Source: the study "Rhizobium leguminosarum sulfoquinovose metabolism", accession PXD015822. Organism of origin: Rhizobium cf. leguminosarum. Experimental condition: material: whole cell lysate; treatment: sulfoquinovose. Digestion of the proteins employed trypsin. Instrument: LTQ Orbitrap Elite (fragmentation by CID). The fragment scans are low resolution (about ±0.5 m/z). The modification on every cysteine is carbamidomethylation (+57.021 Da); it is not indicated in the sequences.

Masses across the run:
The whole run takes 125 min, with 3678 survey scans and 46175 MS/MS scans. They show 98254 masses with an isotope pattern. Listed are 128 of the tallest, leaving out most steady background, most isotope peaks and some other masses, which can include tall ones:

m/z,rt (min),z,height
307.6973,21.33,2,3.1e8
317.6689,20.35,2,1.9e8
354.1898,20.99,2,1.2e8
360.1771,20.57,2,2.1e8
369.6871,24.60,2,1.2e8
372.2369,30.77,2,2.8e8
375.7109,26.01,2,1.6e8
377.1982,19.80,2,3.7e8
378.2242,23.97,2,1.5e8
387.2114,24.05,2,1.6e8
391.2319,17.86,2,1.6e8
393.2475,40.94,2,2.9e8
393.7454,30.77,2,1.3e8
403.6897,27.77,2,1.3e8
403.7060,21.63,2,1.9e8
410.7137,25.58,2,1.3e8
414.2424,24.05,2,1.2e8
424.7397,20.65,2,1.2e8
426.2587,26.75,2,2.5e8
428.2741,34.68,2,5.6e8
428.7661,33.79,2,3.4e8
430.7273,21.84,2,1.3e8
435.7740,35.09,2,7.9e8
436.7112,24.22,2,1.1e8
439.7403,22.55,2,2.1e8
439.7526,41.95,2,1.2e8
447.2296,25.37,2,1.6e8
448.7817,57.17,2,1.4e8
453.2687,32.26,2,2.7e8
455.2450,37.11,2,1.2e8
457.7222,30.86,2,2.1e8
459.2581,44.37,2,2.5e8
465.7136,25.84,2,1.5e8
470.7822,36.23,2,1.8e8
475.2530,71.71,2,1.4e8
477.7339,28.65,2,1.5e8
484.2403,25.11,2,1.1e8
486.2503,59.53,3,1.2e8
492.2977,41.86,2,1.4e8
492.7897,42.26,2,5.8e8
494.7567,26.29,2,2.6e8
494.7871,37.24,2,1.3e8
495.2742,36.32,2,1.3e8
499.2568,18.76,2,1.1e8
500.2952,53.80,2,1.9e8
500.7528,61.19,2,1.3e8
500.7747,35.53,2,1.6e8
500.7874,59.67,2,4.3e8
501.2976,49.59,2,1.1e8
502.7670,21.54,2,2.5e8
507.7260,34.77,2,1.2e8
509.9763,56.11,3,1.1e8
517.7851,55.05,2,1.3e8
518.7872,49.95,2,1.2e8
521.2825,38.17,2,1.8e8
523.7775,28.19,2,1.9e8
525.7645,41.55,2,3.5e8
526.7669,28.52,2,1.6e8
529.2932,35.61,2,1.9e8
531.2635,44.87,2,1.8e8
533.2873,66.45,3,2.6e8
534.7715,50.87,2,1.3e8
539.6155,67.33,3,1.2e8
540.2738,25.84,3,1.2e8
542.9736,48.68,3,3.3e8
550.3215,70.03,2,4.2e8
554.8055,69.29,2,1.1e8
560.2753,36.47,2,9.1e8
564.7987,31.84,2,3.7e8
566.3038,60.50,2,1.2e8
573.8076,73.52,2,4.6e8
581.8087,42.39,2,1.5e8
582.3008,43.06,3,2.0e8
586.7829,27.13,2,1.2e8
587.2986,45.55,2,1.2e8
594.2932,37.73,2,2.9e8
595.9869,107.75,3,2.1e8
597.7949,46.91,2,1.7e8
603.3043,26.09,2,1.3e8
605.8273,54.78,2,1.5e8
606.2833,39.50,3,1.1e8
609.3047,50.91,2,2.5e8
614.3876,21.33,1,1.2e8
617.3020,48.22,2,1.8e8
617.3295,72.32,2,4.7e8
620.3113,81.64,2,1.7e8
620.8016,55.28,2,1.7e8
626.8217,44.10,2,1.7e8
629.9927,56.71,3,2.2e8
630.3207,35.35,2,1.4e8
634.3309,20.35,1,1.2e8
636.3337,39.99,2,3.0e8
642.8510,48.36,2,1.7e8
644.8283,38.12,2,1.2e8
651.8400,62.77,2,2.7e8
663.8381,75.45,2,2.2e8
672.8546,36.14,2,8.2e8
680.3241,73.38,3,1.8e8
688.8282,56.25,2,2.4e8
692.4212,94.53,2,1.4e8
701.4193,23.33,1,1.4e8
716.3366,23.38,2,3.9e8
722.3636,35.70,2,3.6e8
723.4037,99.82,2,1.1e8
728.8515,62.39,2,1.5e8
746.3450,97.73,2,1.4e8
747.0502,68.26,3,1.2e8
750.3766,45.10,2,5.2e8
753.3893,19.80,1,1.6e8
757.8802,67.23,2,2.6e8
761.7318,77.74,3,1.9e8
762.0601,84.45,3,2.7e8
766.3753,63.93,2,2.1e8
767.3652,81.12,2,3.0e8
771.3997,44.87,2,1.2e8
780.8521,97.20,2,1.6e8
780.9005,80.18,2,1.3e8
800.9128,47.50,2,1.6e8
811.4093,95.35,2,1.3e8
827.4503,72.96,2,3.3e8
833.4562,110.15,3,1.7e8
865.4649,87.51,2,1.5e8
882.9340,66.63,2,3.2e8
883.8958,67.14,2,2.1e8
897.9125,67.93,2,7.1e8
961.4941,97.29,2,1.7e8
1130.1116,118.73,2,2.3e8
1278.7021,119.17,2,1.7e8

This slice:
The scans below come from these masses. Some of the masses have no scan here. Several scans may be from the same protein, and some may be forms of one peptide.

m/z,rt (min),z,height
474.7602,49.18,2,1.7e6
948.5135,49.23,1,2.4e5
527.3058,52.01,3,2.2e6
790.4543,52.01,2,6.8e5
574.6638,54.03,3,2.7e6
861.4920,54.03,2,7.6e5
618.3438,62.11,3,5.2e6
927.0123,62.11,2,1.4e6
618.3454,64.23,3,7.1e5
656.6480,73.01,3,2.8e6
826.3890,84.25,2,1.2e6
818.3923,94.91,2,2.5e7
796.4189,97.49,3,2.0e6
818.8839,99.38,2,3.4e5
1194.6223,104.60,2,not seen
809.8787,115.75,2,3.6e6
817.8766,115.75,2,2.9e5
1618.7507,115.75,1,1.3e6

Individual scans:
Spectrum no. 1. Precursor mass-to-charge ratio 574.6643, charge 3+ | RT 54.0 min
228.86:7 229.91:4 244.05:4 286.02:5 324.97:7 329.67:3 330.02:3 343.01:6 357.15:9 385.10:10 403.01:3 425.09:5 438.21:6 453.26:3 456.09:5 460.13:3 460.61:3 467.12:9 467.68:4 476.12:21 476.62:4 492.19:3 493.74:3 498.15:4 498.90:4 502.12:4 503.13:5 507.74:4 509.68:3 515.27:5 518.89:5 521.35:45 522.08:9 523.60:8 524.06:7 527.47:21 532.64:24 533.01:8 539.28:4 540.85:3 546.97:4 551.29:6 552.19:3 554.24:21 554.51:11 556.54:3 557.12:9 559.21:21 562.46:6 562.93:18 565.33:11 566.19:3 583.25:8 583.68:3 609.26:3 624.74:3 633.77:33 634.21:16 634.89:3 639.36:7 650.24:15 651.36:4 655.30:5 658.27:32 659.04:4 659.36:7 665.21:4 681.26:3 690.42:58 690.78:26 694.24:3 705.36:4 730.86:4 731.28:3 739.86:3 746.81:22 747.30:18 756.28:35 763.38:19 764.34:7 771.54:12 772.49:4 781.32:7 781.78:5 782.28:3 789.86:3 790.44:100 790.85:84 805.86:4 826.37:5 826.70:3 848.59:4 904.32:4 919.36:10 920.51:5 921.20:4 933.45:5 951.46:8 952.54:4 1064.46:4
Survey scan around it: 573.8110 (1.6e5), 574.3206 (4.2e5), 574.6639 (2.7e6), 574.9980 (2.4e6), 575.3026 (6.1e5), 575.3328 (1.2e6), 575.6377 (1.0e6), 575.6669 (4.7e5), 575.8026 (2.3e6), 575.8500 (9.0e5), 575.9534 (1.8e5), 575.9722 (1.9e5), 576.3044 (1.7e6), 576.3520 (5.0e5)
Fragment ions: 244.05 -> y2 +PK, 357.15 -> y3 +L, 559.21 -> y5 +TT, 658.27 -> y6 +V, 771.54 -> y7 +I, 633.77 -> y11²⁺, 690.42 -> y12²⁺ +I, 746.81 -> y13²⁺ +L, 790.44 -> y14²⁺ +S, 527.47 -> y14³⁺, 343.01 -> b4, 456.09 -> b5 +I, 557.12 -> b6 +T, 694.24 -> b7 +H, 951.46 -> b9 +EQ, 476.12 -> b9²⁺, 1064.46 -> b10 +I, 532.64 -> b10²⁺, 467.12 -> b9-H2O²⁺, 523.60 -> b10-H2O²⁺, 772.49 -> y7 13C, 952.54 -> b9 13C
Candidate peptides:
1) AASLITHEQIVTTLPK - secure
Protein: Large ribosomal subunit protein bL17 (rplQ, B5ZZ58, Rhizobium leguminosarum)

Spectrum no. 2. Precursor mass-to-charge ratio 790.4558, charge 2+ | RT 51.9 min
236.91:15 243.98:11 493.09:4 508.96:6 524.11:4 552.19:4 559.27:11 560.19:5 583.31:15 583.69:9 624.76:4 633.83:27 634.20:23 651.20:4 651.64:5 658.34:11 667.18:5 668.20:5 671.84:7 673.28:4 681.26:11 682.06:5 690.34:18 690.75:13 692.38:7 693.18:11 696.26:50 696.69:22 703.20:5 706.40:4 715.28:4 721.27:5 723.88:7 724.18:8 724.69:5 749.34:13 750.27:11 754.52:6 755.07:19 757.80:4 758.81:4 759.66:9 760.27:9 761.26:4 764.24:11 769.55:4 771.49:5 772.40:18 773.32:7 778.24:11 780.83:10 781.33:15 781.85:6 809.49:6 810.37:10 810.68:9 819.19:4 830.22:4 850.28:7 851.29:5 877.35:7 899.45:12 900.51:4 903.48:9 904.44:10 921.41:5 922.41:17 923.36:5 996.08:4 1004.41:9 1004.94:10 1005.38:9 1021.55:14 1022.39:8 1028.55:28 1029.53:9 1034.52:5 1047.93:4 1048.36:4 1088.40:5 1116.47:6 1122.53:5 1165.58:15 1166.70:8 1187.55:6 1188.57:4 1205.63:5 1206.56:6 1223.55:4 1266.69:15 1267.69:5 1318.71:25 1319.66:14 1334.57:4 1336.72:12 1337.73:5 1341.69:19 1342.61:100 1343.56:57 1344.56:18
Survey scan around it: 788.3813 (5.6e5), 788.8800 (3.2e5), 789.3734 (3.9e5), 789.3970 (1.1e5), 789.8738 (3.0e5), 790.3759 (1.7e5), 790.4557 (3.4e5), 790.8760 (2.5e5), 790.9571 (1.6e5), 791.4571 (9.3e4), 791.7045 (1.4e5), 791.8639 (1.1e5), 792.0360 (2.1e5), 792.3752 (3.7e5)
Against scan 1, this peptide measures about 142.07 Da lighter. The peaks in common include scan 1's y2, y5, y6, y7, y11²⁺ and y12²⁺. Moved by the same mass: that scan's b7 to 552.19 (b5 here), b9 to 809.49 (b7 here), b10 to 922.41 (b8 here).
Fragment ions: 243.98 -> y2 +PK, 559.27 -> y5 +TTL, 658.34 -> y6 +V, 771.49 -> y7 +I, 899.45 -> y8 +Q, 1028.55 -> y9 +E, 1165.58 -> y10 +H, 583.31 -> y10²⁺, 1266.69 -> y11 +T, 633.83 -> y11²⁺, 690.34 -> y12²⁺ +I, 552.19 -> b5, 681.26 -> b6 +E, 809.49 -> b7 +Q, 922.41 -> b8 +I, 1021.55 -> b9 +V, 1122.53 -> b10 +T, 1223.55 -> b11 +T, 1336.72 -> b12 +L, 754.52 -> y7-NH3, 904.44 -> b8-H2O, 1004.41 -> b9-NH3, 1205.63 -> b11-H2O, 1206.56 -> b11-NH3, 1318.71 -> b12-H2O, 560.19 -> y5 13C, 900.51 -> y8 13C, 923.36 -> b8 13C, 1022.39 -> b9 13C, 1029.53 -> y9 13C, 1166.70 -> y10 13C, 1267.69 -> y11 13C, 1337.73 -> b12 13C
Candidate peptides:
1) SLITHEQIVTTLPK - secure
Protein: Large ribosomal subunit protein bL17 (rplQ, B5ZZ58, Rhizobium leguminosarum)

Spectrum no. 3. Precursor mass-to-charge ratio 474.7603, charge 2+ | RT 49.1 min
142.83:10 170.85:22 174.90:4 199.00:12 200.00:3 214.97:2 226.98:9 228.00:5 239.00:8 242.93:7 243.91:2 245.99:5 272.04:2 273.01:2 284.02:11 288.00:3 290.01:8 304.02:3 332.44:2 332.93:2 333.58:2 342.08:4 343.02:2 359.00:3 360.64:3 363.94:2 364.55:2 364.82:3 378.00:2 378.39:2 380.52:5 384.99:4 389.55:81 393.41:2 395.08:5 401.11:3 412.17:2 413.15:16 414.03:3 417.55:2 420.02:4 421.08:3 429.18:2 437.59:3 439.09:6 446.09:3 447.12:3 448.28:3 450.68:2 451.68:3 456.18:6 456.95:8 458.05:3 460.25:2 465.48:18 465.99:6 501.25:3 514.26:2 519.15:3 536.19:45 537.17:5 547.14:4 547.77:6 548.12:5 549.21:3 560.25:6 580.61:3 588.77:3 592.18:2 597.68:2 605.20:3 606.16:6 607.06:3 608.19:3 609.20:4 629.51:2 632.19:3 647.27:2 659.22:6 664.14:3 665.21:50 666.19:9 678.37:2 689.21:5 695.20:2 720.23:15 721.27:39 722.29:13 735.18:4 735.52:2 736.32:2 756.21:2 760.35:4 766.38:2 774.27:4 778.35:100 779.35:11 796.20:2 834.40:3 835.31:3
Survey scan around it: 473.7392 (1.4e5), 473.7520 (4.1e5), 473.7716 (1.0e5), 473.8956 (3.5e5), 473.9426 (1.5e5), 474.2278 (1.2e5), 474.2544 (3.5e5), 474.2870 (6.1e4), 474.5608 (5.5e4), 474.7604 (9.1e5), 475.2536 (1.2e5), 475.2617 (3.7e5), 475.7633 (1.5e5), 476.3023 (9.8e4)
Fragment ions: 290.01 -> y2 +DR, 536.19 -> y4 +FV, 665.21 -> y5 +E, 778.35 -> y6 +I, 389.55 -> y6²⁺, 170.85 -> b2 +AV, 284.02 -> b3 +I, 413.15 -> b4 +E, 560.25 -> b5 +F, 659.22 -> b6 +V, 774.27 -> b7 +D, 272.04 -> y2-H2O, 519.15 -> y4-NH3, 760.35 -> y6-H2O, 465.48 -> precursor-H2O²⁺, 414.03 -> b4 13C, 537.17 -> y4 13C, 666.19 -> y5 13C, 779.35 -> y6 13C
Candidate peptides:
1) AVIEFVDR - secure
Protein: a variant or close relative of Large ribosomal subunit protein bL17 (rplQ, B5ZZ58, Rhizobium leguminosarum)

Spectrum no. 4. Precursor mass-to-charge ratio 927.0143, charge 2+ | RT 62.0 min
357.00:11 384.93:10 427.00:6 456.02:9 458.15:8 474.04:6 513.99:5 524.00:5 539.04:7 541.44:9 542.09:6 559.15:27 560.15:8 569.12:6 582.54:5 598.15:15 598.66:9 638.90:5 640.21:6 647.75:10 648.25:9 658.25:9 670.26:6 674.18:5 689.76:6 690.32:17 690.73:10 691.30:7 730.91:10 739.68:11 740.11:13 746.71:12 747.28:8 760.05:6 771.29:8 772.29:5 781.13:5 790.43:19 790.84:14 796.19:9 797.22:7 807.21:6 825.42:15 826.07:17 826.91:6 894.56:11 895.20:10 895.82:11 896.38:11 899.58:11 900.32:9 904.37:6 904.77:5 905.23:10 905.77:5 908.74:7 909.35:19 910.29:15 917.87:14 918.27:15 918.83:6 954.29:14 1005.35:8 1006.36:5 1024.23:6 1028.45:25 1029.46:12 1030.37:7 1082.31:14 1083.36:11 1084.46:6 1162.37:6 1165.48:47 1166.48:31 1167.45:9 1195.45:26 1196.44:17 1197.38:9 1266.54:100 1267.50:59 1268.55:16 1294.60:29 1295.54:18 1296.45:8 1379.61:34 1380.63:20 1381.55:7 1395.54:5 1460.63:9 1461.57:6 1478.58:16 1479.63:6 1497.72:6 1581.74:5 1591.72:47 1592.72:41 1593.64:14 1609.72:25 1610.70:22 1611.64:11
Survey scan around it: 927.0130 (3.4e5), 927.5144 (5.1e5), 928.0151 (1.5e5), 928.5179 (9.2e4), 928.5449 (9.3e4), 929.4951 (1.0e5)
Relative to scan 1, this peptide measures about 131.04 Da heavier. Recurring here: that scan's y3, y5, y6, y7, y12²⁺, y13²⁺ and y14²⁺. Shifted by that mass, divided by the ion's charge: scan 1's b4 to 474.04 (b5 here), b7 to 825.42 (b8 here), b9 to 1082.31 (b10 here), b10 to 1195.45 (b11 here), b10²⁺ to 598.15 (b11²⁺ here).
Fragment ions: 357.00 -> y3 +LPK, 458.15 -> y4 +T, 559.15 -> y5 +T, 658.25 -> y6 +V, 771.29 -> y7 +I, 1028.45 -> y9 +EQ, 1165.48 -> y10 +H, 1266.54 -> y11 +T, 1379.61 -> y12 +I, 690.32 -> y12²⁺, 746.71 -> y13²⁺ +L, 790.43 -> y14²⁺ +S, 826.07 -> y15²⁺ +A, 474.04 -> b5, 825.42 -> b8 +ITH, 954.29 -> b9 +E, 1082.31 -> b10 +Q, 1195.45 -> b11 +I, 598.15 -> b11²⁺, 1294.60 -> b12 +V, 647.75 -> b12²⁺, 1395.54 -> b13 +T, 1609.72 -> b15 +TL, 640.21 -> y6-H2O, 456.02 -> b5-H2O, 569.12 -> b6-H2O, 670.26 -> b7-H2O, 807.21 -> b8-H2O, 1478.58 -> b14-H2O, 1591.72 -> b15-H2O, 1581.74 -> a15, 917.87 -> precursor-H2O²⁺, 560.15 -> y5 13C, 1029.46 -> y9 13C, 1083.36 -> b10 13C, 1166.48 -> y10 13C, 1196.44 -> b11 13C, 1267.50 -> y11 13C, 1295.54 -> b12 13C, 1380.63 -> y12 13C, 1592.72 -> b15-H2O 13C, 1610.70 -> b15 13C
Candidate peptides:
1) MAASLITHEQIVTTLPK - secure
Protein: Large ribosomal subunit protein bL17 (rplQ, B5ZZ58, Rhizobium leguminosarum)

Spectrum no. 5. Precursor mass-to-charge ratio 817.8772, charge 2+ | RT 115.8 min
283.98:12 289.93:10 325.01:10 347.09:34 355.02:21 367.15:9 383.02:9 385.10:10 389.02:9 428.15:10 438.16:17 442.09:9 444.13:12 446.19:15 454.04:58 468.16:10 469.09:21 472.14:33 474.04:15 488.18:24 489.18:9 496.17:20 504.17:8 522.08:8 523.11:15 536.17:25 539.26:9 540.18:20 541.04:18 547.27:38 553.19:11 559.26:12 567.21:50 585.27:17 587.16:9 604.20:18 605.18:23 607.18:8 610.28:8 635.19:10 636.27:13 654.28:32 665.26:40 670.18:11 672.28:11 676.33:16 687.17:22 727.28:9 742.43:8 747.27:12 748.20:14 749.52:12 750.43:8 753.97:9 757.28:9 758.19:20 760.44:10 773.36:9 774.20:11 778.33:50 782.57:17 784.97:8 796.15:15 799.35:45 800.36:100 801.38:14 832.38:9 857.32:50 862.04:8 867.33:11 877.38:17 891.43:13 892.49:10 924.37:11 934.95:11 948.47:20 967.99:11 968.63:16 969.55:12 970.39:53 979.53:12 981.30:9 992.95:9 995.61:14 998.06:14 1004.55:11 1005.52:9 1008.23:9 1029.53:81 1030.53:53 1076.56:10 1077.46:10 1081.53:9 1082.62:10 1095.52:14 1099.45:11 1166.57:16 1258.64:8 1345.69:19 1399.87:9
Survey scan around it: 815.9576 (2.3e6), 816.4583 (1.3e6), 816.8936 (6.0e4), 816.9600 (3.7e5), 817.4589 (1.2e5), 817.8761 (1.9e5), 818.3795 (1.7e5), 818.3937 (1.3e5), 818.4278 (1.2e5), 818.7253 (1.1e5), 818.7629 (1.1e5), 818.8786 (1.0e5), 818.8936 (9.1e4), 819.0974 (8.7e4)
Against scan 3, this peptide measures about 686.23 Da heavier. Shared peaks include scan 3's y4, y5 and y6. Shifted by that mass: scan 3's b2 to 857.32 (b9 here), b3 to 970.39 (b10 here), b4 to 1099.45 (b11 here).
Fragment ions: 389.02 -> y3 +VDR, 536.17 -> y4 +F, 665.26 -> y5 +E, 778.33 -> y6 +I, 877.38 -> y7 +V, 948.47 -> y8 +A, 1095.52 -> y9 +M(ox), 1166.57 -> y10 +A, 676.33 -> y12²⁺ +NA, 283.98 -> b3 +(pyro)-QGD, 469.09 -> b5 +NA, 540.18 -> b6 +A, 687.17 -> b7 +M(ox), 758.19 -> b8 +A, 857.32 -> b9 +V, 970.39 -> b10 +I, 1099.45 -> b11 +E, 1077.46 -> y9-H2O, 522.08 -> b6-H2O, 523.11 -> b6-NH3, 670.18 -> b7-NH3
Candidate peptides:
1) (pyro)-QGDNAAM(ox)AVIEFVDR - secure
Protein: a variant or close relative of Large ribosomal subunit protein bL17 (rplQ, B5ZZ58, Rhizobium leguminosarum)

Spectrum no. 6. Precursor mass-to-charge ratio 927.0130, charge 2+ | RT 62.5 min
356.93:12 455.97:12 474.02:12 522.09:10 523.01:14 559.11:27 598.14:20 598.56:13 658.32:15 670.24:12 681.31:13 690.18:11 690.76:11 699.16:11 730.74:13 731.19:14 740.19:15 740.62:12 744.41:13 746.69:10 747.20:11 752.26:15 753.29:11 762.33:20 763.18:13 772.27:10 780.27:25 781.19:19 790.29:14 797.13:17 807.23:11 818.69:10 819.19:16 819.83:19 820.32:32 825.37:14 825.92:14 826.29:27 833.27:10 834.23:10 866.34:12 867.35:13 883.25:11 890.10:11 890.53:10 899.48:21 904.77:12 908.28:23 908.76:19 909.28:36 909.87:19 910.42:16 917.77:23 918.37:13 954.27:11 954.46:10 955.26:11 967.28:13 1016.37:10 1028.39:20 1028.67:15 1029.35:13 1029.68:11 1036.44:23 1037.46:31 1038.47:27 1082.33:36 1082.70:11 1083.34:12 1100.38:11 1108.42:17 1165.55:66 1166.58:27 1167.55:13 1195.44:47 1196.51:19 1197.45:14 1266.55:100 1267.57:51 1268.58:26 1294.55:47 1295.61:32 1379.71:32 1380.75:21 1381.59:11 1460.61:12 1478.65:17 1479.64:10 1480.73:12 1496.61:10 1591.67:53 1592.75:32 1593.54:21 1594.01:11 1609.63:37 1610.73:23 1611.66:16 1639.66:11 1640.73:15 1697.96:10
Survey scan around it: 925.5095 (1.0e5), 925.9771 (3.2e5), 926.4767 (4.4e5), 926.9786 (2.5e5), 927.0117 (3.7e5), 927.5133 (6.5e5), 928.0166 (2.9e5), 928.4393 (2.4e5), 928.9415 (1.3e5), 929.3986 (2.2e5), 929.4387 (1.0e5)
The same precursor as scan 4 and at about the same time. The peaks in common include that scan's y5, y6, y9, y10, y11, y12, y14²⁺ and y15²⁺.
Fragment ions: 559.11 -> y5, 658.32 -> y6 +V, 899.48 -> y8 +QI, 1028.39 -> y9 +E, 1165.55 -> y10 +H, 1266.55 -> y11 +T, 1379.71 -> y12 +I, 790.29 -> y14²⁺ +SL, 825.92 -> y15²⁺ +A, 474.02 -> b5, 825.37 -> b8 +ITH, 954.27 -> b9 +E, 1082.33 -> b10 +Q, 1195.44 -> b11 +I, 1294.55 -> b12 +V, 1496.61 -> b14 +TT, 1609.63 -> b15 +L, 670.24 -> b7-H2O, 807.23 -> b8-H2O, 1478.65 -> b14-H2O, 1591.67 -> b15-H2O, 917.77 -> precursor-H2O²⁺, 1166.58 -> y10 13C, 1196.51 -> b11 13C, 1267.57 -> y11 13C, 1295.61 -> b12 13C, 1380.75 -> y12 13C, 1592.75 -> b15-H2O 13C, 1610.73 -> b15 13C
Candidate peptides:
1) MAASLITHEQIVTTLPK - secure
Protein: Large ribosomal subunit protein bL17 (rplQ, B5ZZ58, Rhizobium leguminosarum)

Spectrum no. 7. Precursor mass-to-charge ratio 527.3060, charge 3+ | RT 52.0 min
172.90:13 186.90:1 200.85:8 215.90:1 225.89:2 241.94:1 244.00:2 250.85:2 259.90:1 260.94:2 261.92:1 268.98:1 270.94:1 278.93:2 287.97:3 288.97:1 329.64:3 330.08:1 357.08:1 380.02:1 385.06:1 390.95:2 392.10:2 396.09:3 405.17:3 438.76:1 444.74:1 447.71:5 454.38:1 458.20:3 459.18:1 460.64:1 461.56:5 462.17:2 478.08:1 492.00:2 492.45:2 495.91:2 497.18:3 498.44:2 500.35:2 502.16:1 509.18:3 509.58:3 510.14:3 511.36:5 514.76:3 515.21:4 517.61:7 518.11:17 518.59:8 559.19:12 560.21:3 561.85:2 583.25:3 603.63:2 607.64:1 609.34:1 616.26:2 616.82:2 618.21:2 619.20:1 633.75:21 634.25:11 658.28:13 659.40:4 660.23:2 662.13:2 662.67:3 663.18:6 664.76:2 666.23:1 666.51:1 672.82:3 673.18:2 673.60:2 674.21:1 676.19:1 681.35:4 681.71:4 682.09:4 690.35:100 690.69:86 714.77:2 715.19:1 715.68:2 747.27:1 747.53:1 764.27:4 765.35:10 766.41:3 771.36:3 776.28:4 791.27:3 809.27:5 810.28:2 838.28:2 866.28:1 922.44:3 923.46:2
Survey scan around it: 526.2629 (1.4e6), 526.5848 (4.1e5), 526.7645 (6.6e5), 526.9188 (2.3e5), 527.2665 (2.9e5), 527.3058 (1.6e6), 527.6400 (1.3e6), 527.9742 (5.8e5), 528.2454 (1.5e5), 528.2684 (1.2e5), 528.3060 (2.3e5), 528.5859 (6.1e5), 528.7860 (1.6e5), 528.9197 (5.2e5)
The same neutral mass as scan 2, in a different charge state and at about the same time. The peaks in common include that scan's b8, y2, y5, y6, y7, y10²⁺, y11²⁺ and y12²⁺.
Fragment ions: 244.00 -> y2 +PK, 458.20 -> y4 +TL, 559.19 -> y5 +T, 658.28 -> y6 +V, 771.36 -> y7 +I, 514.76 -> y9²⁺ +EQ, 583.25 -> y10²⁺ +H, 633.75 -> y11²⁺ +T, 690.35 -> y12²⁺ +I, 809.27 -> b7, 405.17 -> b7²⁺, 922.44 -> b8 +I, 511.36 -> b9²⁺ +V, 172.90 -> a2, 560.21 -> y5 13C, 659.40 -> y6 13C, 810.28 -> b7 13C, 923.46 -> b8 13C
Candidate peptides:
1) SLITHEQIVTTLPK - secure
Protein: Large ribosomal subunit protein bL17 (rplQ, B5ZZ58, Rhizobium leguminosarum)

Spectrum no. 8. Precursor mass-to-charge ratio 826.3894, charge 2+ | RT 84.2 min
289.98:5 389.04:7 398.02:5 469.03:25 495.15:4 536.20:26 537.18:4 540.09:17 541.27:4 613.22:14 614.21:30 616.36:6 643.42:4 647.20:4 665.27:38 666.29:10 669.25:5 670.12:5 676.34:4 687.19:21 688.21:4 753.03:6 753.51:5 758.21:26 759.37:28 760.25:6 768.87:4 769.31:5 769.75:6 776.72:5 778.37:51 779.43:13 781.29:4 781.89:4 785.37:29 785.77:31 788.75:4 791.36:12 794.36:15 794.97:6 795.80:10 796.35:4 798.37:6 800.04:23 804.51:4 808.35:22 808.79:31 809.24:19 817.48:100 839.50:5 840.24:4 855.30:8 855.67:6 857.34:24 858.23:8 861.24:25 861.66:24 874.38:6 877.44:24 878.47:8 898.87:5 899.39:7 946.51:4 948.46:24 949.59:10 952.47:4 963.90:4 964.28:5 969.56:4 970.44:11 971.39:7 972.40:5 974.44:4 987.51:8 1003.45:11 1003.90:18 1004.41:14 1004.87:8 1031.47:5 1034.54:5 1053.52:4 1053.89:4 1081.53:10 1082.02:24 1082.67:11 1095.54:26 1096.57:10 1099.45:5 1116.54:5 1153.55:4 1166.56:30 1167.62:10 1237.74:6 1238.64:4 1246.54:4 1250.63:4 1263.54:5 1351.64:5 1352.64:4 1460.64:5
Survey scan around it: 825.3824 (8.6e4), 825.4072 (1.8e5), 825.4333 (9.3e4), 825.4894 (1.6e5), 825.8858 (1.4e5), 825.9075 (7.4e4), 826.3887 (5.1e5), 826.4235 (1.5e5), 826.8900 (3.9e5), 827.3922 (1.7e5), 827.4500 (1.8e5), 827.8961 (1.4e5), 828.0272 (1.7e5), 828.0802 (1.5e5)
Against scan 5, this peptide measures about 17.02 Da heavier. Shared peaks include scan 5's y3, y4, y5, y6, y7, y8, y9 and y10. Moved by the same mass: that scan's b9 to 874.38, b10 to 987.51, b11 to 1116.54.
Fragment ions: 289.98 -> y2 +DR, 389.04 -> y3 +V, 536.20 -> y4 +F, 665.27 -> y5 +E, 778.37 -> y6 +I, 877.44 -> y7 +V, 948.46 -> y8 +A, 1095.54 -> y9 +M(ox), 1166.56 -> y10 +A, 1351.64 -> y12 +NA, 874.38 -> b9, 987.51 -> b10 +I, 1116.54 -> b11 +E, 1263.54 -> b12 +F, 647.20 -> y5-H2O, 398.02 -> b4-NH3, 469.03 -> b5-NH3, 540.09 -> b6-NH3, 687.19 -> b7-NH3, 758.21 -> b8-NH3, 857.34 -> b9-NH3, 970.44 -> b10-NH3, 1099.45 -> b11-NH3, 1246.54 -> b12-NH3, 1460.64 -> b14-NH3, 817.48 -> precursor-H2O²⁺, 537.18 -> y4 13C, 541.27 -> b6-NH3 13C, 666.29 -> y5 13C, 688.21 -> b7-NH3 13C, 779.43 -> y6 13C, 858.23 -> b9-NH3 13C, 878.47 -> y7 13C, 949.59 -> y8 13C, 971.39 -> b10-NH3 13C, 1096.57 -> y9 13C, 1167.62 -> y10 13C, 1352.64 -> y12 13C
Candidate peptides:
1) QGDNAAM(ox)AVIEFVDR - secure
Protein: a variant or close relative of Large ribosomal subunit protein bL17 (rplQ, B5ZZ58, Rhizobium leguminosarum)

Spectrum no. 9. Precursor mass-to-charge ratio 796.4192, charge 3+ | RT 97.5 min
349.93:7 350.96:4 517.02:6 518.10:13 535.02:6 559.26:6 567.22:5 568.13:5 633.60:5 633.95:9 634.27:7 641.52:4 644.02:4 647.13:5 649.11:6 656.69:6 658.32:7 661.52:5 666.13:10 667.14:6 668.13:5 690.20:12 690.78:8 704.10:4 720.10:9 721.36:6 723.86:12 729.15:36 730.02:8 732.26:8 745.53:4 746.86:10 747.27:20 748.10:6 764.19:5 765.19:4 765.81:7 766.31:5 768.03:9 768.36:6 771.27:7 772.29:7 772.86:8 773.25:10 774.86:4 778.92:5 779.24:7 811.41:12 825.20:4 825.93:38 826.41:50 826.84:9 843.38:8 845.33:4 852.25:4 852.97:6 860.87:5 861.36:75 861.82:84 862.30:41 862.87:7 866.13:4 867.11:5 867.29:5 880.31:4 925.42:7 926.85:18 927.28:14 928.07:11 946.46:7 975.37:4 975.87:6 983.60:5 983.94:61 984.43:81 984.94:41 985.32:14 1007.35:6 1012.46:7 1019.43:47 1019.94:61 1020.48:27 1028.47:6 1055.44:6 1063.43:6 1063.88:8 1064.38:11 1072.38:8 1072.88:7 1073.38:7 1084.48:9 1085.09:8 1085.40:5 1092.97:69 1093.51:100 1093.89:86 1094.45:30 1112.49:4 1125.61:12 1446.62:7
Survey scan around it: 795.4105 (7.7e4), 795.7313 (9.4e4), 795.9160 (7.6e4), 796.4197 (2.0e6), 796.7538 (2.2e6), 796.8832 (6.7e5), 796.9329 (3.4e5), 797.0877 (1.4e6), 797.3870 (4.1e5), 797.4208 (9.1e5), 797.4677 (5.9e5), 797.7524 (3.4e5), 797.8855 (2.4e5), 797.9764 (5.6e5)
Compared with scan 4, this peptide measures about 534.22 Da heavier. Recurring here: that scan's y5, y6, y9, y12²⁺ and y15²⁺.
Fragment ions: 559.26 -> y5, 658.32 -> y6 +V, 1028.47 -> y9 +EQI, 633.95 -> y11²⁺ +TH, 690.20 -> y12²⁺ +I, 747.27 -> y13²⁺ +L, 826.41 -> y15²⁺ +AS, 861.82 -> y16²⁺ +A, 926.85 -> y17²⁺ +M, 984.43 -> y18²⁺ +N, 1019.94 -> y19²⁺ +A, 1093.51 -> y20²⁺ +F, 729.15 -> y20³⁺, 666.13 -> b6, 1072.38 -> b20²⁺, 518.10 -> b5-NH3
Candidate peptides:
1) AMFANMAASLITHEQIVTTLPK - secure
Protein: Large ribosomal subunit protein bL17 (rplQ, B5ZZ58, Rhizobium leguminosarum)

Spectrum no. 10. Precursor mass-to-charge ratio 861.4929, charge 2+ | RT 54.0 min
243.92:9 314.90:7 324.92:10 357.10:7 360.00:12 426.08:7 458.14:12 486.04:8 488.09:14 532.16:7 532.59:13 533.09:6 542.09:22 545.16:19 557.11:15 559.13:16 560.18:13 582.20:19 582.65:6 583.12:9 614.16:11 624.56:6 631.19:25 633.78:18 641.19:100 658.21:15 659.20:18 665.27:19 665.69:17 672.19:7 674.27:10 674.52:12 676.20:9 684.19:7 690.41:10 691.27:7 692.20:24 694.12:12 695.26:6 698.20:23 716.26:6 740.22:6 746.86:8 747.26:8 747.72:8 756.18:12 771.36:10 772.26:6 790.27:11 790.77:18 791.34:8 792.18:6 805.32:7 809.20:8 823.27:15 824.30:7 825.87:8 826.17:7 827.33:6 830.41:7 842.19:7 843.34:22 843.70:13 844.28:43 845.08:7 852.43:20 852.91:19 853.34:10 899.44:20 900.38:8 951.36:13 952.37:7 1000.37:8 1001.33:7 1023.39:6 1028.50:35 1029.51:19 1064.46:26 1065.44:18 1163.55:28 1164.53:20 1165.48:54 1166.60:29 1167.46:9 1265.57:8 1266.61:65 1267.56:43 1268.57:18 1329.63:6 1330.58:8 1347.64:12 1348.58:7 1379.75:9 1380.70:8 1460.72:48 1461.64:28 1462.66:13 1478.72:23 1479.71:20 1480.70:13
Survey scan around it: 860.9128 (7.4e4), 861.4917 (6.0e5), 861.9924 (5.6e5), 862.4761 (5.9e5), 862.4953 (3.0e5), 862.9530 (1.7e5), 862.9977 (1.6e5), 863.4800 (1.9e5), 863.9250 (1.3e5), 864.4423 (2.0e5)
The same neutral mass as scan 1, at another charge and at about the same time. Recurring here: scan 1's b10, y3, y5, y6, y7, y11²⁺, y12²⁺ and y13²⁺.
Fragment ions: 357.10 -> y3 +LPK, 458.14 -> y4 +T, 559.13 -> y5 +T, 658.21 -> y6 +V, 771.36 -> y7 +I, 899.44 -> y8 +Q, 1028.50 -> y9 +E, 1165.48 -> y10 +H, 1266.61 -> y11 +T, 633.78 -> y11²⁺, 1379.75 -> y12 +I, 690.41 -> y12²⁺, 746.86 -> y13²⁺ +L, 825.87 -> y15²⁺ +AS, 557.11 -> b6, 823.27 -> b8 +HE, 951.36 -> b9 +Q, 1064.46 -> b10 +I, 1163.55 -> b11 +V, 1478.72 -> b14 +TTL, 676.20 -> b7-H2O, 805.32 -> b8-H2O, 1347.64 -> b13-H2O, 1460.72 -> b14-H2O, 852.43 -> precursor-H2O²⁺, 772.26 -> y7 13C, 824.30 -> b8 13C, 900.38 -> y8 13C, 952.37 -> b9 13C, 1029.51 -> y9 13C, 1065.44 -> b10 13C, 1164.53 -> b11 13C, 1166.60 -> y10 13C, 1267.56 -> y11 13C, 1380.70 -> y12 13C, 1461.64 -> b14-H2O 13C, 1479.71 -> b14 13C
Candidate peptides:
1) AASLITHEQIVTTLPK - secure
Protein: Large ribosomal subunit protein bL17 (rplQ, B5ZZ58, Rhizobium leguminosarum)

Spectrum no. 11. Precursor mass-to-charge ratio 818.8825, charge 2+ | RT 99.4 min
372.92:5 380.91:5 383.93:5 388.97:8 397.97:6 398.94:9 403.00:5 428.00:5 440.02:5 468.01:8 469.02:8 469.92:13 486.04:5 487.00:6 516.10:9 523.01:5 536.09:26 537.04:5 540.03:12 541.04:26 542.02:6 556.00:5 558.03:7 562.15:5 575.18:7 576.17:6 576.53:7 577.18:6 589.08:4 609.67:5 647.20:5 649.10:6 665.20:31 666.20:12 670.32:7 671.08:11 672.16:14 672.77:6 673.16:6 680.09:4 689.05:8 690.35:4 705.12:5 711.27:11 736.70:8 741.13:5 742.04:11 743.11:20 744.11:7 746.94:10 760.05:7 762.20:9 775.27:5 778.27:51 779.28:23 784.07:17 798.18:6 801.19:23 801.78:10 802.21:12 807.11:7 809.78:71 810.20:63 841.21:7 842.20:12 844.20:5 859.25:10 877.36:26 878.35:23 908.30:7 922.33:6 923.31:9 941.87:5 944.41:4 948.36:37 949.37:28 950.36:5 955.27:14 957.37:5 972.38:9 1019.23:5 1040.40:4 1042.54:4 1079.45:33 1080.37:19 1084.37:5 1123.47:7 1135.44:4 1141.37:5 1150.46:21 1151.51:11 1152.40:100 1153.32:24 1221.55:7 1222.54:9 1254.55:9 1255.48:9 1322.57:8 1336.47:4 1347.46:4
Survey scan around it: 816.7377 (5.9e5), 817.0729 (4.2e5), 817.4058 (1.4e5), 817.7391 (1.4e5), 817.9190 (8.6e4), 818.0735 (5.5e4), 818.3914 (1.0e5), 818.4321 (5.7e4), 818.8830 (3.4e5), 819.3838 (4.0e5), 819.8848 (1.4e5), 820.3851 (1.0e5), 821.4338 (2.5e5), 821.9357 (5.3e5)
Relative to scan 8, the neutral mass is about 15.01 Da lighter. Recurring here: that scan's y3, y4, y5, y6, y7 and y8. Shifted by that mass: scan 8's b9 to 859.25, b10 to 972.38, y12 to 1336.47.
Fragment ions: 388.97 -> y3 +VDR, 536.09 -> y4 +F, 665.20 -> y5 +E, 778.27 -> y6 +I, 877.36 -> y7 +V, 948.36 -> y8 +A, 1079.45 -> y9 +M, 1150.46 -> y10 +A, 1221.55 -> y11 +A, 1336.47 -> y12 +N(deam), 487.00 -> b5, 558.03 -> b6 +A, 689.05 -> b7 +M, 859.25 -> b9 +AV, 972.38 -> b10 +I, 1347.46 -> b13 +EFV, 647.20 -> y5-H2O, 397.97 -> b4-H2O, 398.94 -> b4-NH3, 469.02 -> b5-H2O, 541.04 -> b6-NH3, 671.08 -> b7-H2O, 672.16 -> b7-NH3, 743.11 -> b8-NH3, 841.21 -> b9-H2O, 842.20 -> b9-NH3, 955.27 -> b10-NH3, 1084.37 -> b11-NH3, 540.03 -> b6-H2O or y9²⁺, 809.78 -> precursor-H2O²⁺, 537.04 -> y4 13C, 542.02 -> b6-NH3 13C, 666.20 -> y5 13C, 744.11 -> b8-NH3 13C, 779.28 -> y6 13C, 949.37 -> y8 13C, 1080.37 -> y9 13C, 1151.51 -> y10 13C
Candidate peptides:
1) QGDN(deam)AAMAVIEFVDR - probable
Protein: a variant or close relative of Large ribosomal subunit protein bL17 (rplQ, B5ZZ58, Rhizobium leguminosarum)

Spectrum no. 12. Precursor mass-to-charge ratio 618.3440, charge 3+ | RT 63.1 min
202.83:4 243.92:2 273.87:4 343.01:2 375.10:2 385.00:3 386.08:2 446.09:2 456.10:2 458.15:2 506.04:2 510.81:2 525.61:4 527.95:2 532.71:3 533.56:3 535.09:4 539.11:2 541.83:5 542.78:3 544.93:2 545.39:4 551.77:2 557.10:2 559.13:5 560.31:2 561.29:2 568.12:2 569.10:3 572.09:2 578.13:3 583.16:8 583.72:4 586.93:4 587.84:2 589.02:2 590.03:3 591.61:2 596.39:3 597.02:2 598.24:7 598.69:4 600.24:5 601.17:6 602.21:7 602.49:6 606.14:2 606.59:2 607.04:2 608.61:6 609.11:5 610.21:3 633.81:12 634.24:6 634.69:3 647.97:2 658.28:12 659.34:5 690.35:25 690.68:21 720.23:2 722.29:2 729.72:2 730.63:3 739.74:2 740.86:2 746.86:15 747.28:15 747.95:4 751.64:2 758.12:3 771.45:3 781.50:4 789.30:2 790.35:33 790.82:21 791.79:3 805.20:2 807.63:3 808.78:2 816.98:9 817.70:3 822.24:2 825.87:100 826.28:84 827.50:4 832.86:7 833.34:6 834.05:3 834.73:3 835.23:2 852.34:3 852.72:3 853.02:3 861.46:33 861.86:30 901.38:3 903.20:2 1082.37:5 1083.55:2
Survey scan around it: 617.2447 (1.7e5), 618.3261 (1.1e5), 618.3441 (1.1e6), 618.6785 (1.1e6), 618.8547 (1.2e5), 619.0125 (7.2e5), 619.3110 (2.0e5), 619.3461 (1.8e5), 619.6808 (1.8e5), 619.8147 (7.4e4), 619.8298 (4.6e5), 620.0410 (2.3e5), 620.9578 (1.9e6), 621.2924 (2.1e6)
Same neutral mass as scan 6, in a different charge state. The peaks in common include scan 6's b10, y6, y14²⁺ and y15²⁺.
Fragment ions: 458.15 -> y4, 658.28 -> y6 +VT, 771.45 -> y7 +I, 633.81 -> y11²⁺, 690.35 -> y12²⁺ +I, 747.28 -> y13²⁺ +L, 790.35 -> y14²⁺ +S, 825.87 -> y15²⁺ +A, 861.46 -> y16²⁺ +A, 1082.37 -> b10, 816.98 -> y15-H2O²⁺, 659.34 -> y6 13C, 1083.55 -> b10 13C
Candidate peptides:
1) MAASLITHEQIVTTLPK - secure
Protein: Large ribosomal subunit protein bL17 (rplQ, B5ZZ58, Rhizobium leguminosarum)

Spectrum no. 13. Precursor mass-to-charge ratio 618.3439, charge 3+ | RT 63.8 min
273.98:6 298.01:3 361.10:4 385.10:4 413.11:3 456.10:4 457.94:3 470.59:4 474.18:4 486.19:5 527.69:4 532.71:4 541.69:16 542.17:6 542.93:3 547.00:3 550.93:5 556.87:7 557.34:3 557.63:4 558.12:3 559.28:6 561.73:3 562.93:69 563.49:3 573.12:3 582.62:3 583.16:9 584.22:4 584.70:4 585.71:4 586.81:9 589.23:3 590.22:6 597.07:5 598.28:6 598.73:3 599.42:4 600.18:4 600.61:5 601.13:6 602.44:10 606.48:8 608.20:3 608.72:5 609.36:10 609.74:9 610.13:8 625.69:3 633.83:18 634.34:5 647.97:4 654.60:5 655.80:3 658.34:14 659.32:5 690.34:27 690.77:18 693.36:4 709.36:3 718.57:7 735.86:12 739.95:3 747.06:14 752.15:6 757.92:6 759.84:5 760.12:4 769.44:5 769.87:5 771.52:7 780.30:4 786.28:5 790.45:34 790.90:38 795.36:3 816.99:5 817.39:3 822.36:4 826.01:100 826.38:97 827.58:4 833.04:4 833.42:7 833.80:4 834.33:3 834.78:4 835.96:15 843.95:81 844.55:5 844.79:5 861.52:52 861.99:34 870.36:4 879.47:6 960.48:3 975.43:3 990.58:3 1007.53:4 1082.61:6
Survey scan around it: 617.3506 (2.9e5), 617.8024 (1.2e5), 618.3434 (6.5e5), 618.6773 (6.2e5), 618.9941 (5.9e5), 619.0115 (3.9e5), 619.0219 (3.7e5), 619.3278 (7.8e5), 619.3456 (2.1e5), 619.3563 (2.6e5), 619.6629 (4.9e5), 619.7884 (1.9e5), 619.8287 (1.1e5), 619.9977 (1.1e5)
The same precursor as scan 12. Recurring here: that scan's b10, y6, y7, y11²⁺, y12²⁺, y13²⁺, y15²⁺ and y16²⁺.
Fragment ions: 658.34 -> y6, 771.52 -> y7 +I, 583.16 -> y10²⁺ +HEQ, 633.83 -> y11²⁺ +T, 690.34 -> y12²⁺ +I, 747.06 -> y13²⁺ +L, 790.90 -> y14²⁺ +S, 826.01 -> y15²⁺ +A, 861.52 -> y16²⁺ +A, 361.10 -> b4, 474.18 -> b5 +L, 1082.61 -> b10, 541.69 -> b10²⁺, 659.32 -> y6 13C
Candidate peptides:
1) MAASLITHEQIVTTLPK - secure
Protein: Large ribosomal subunit protein bL17 (rplQ, B5ZZ58, Rhizobium leguminosarum)

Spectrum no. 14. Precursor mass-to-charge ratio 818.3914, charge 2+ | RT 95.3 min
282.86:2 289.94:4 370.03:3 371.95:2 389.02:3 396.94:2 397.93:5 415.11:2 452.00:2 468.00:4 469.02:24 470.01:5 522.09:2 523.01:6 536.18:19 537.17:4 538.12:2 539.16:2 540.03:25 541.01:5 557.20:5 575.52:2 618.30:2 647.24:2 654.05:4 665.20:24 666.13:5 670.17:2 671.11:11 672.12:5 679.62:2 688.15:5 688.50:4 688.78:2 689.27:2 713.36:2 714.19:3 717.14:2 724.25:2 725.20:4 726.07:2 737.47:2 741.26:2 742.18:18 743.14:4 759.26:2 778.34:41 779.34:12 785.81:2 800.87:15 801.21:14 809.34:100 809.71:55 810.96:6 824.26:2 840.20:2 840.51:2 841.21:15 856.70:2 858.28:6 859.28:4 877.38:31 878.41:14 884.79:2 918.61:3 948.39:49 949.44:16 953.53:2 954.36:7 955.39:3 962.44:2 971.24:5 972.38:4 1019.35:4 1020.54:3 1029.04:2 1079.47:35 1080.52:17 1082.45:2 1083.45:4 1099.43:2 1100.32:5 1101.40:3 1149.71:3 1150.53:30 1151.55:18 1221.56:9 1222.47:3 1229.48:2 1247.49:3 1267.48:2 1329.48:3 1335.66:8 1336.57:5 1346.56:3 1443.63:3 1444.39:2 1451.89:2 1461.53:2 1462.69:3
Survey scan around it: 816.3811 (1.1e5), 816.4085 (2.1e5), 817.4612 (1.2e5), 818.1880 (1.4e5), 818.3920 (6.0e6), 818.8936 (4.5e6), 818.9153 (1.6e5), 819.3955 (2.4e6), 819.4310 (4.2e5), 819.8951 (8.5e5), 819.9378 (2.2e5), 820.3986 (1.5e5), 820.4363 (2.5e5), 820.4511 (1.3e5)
Compared with scan 11, the neutral mass is about 0.98 Da lighter. Recurring here: that scan's y4, y5, y6, y7, y8, y9, y10 and y11.
Fragment ions: 289.94 -> y2 +DR, 389.02 -> y3 +V, 536.18 -> y4 +F, 665.20 -> y5 +E, 778.34 -> y6 +I, 877.38 -> y7 +V, 948.39 -> y8 +A, 1079.47 -> y9 +M, 1150.53 -> y10 +A, 1221.56 -> y11 +A, 1335.66 -> y12 +N, 415.11 -> b4, 557.20 -> b6 +AA, 688.15 -> b7 +M, 759.26 -> b8 +A, 858.28 -> b9 +V, 971.24 -> b10 +I, 1100.32 -> b11 +E, 1247.49 -> b12 +F, 1346.56 -> b13 +V, 647.24 -> y5-H2O, 468.00 -> b5-H2O, 469.02 -> b5-NH3, 539.16 -> b6-H2O, 540.03 -> b6-NH3, 670.17 -> b7-H2O, 671.11 -> b7-NH3, 741.26 -> b8-H2O, 742.18 -> b8-NH3, 840.20 -> b9-H2O, 841.21 -> b9-NH3, 954.36 -> b10-NH3, 1082.45 -> b11-H2O, 1083.45 -> b11-NH3, 1229.48 -> b12-H2O, 1329.48 -> b13-NH3, 1443.63 -> b14-H2O, 809.34 -> precursor-H2O²⁺, 470.01 -> b5-NH3 13C, 537.17 -> y4 13C, 541.01 -> b6-NH3 13C, 666.13 -> y5 13C, 672.12 -> b7-NH3 13C, 743.14 -> b8-NH3 13C, 779.34 -> y6 13C, 859.28 -> b9 13C, 878.41 -> y7 13C, 949.44 -> y8 13C, 955.39 -> b10-NH3 13C, 972.38 -> b10 13C, 1080.52 -> y9 13C, 1101.40 -> b11 13C, 1151.55 -> y10 13C, 1222.47 -> y11 13C, 1336.57 -> y12 13C
Candidate peptides:
1) QGDNAAMAVIEFVDR - secure
Protein: a variant or close relative of Large ribosomal subunit protein bL17 (rplQ, B5ZZ58, Rhizobium leguminosarum)

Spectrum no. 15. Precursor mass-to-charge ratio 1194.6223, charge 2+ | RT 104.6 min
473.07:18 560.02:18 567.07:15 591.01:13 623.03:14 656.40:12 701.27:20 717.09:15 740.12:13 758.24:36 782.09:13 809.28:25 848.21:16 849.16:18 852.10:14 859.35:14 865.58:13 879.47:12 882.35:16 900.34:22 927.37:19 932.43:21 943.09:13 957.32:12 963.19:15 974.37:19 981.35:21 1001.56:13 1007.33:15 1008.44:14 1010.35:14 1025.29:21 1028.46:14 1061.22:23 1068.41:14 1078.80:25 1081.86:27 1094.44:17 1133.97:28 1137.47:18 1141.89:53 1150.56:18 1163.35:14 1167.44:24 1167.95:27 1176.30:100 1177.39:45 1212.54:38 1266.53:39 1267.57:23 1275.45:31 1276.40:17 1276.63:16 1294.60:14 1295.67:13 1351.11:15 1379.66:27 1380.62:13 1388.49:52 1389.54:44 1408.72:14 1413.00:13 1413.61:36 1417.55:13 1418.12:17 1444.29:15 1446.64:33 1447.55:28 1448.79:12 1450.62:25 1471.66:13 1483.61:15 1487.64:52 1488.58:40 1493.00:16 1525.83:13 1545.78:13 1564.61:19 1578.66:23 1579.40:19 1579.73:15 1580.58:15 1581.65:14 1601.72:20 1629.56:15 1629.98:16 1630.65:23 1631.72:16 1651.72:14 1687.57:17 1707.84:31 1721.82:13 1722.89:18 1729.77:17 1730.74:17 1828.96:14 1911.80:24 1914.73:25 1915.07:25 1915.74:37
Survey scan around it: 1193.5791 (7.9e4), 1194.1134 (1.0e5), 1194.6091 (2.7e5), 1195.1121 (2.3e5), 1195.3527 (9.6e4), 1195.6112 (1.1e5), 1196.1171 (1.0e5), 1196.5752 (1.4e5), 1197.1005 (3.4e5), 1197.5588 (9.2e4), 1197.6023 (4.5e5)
Fragment ions: none
Candidate peptides: unidentified

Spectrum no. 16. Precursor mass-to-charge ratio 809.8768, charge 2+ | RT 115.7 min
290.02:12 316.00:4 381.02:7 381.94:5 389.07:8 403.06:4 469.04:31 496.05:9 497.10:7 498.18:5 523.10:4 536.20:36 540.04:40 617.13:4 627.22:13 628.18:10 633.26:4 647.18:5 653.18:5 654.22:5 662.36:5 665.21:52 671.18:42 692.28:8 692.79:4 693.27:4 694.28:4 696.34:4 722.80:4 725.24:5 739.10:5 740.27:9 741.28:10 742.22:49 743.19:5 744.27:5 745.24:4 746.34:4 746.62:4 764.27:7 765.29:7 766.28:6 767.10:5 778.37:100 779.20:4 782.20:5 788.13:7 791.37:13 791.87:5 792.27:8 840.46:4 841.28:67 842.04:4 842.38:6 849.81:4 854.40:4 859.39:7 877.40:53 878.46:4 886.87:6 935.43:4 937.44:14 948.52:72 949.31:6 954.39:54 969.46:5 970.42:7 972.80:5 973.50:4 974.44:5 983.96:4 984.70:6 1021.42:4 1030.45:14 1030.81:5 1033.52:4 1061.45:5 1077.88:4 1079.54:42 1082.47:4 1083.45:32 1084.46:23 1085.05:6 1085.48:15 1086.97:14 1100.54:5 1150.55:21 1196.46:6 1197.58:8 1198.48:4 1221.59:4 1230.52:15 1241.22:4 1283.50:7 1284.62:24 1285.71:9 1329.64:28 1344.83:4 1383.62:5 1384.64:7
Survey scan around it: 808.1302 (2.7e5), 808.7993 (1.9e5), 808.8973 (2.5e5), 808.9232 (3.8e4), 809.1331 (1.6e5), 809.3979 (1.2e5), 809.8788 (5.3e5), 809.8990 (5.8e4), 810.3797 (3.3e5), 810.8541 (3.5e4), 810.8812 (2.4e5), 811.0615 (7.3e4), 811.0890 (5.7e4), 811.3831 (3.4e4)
Relative to scan 5, the neutral mass is about 16.00 Da lighter. The peaks in common include that scan's b5, y3, y4, y5, y6, y7 and y8. Shifted by that mass: scan 5's b7 to 671.18, b8 to 742.22, b9 to 841.28, b10 to 954.39, b11 to 1083.45.
Fragment ions: 290.02 -> y2 +DR, 389.07 -> y3 +V, 536.20 -> y4 +F, 665.21 -> y5 +E, 778.37 -> y6 +I, 877.40 -> y7 +V, 948.52 -> y8 +A, 1079.54 -> y9 +M, 1150.55 -> y10 +A, 1221.59 -> y11 +A, 469.04 -> b5, 671.18 -> b7 +AM, 742.22 -> b8 +A, 841.28 -> b9 +V, 954.39 -> b10 +I, 1083.45 -> b11 +E, 1230.52 -> b12 +F, 1329.64 -> b13 +V, 859.39 -> y7-H2O, 1061.45 -> y9-H2O, 381.02 -> b4-NH3, 523.10 -> b6-NH3, 653.18 -> b7-H2O, 725.24 -> b8-NH3, 937.44 -> b10-NH3, 540.04 -> b6 or y9²⁺, 743.19 -> b8 13C, 779.20 -> y6 13C, 878.46 -> y7 13C, 1084.46 -> b11 13C
Candidate peptides:
1) (pyro)-QGDNAAMAVIEFVDR - secure
Protein: a variant or close relative of Large ribosomal subunit protein bL17 (rplQ, B5ZZ58, Rhizobium leguminosarum)

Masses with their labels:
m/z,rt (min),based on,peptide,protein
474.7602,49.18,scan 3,AVIEFVDR,a variant or close relative of rplQ
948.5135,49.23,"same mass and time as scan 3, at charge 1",AVIEFVDR,a variant or close relative of rplQ
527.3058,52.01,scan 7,SLITHEQIVTTLPK,rplQ
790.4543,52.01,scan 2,SLITHEQIVTTLPK,rplQ
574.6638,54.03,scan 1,AASLITHEQIVTTLPK,rplQ
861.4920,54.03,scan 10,AASLITHEQIVTTLPK,rplQ
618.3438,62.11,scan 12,MAASLITHEQIVTTLPK,rplQ
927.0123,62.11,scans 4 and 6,MAASLITHEQIVTTLPK,rplQ
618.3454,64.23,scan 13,MAASLITHEQIVTTLPK,rplQ
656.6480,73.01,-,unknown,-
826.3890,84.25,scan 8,QGDNAAM(ox)AVIEFVDR,a variant or close relative of rplQ
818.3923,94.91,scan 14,QGDNAAMAVIEFVDR,a variant or close relative of rplQ
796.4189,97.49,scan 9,AMFANMAASLITHEQIVTTLPK,rplQ
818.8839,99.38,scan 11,QGDN(deam)AAMAVIEFVDR,a variant or close relative of rplQ
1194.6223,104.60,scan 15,unknown,-
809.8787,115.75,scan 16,(pyro)-QGDNAAMAVIEFVDR,a variant or close relative of rplQ
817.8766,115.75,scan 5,(pyro)-QGDNAAM(ox)AVIEFVDR,a variant or close relative of rplQ
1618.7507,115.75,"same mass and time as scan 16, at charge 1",(pyro)-QGDNAAMAVIEFVDR,a variant or close relative of rplQ

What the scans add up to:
- Scans 1, 2, 3, 4, 5, 6, 7, 8, 9, 10, 11, 12, 13, 14 and 16: 6 peptides of Large ribosomal subunit protein bL17 (rplQ, B5ZZ58, Rhizobium leguminosarum) or of its close relatives.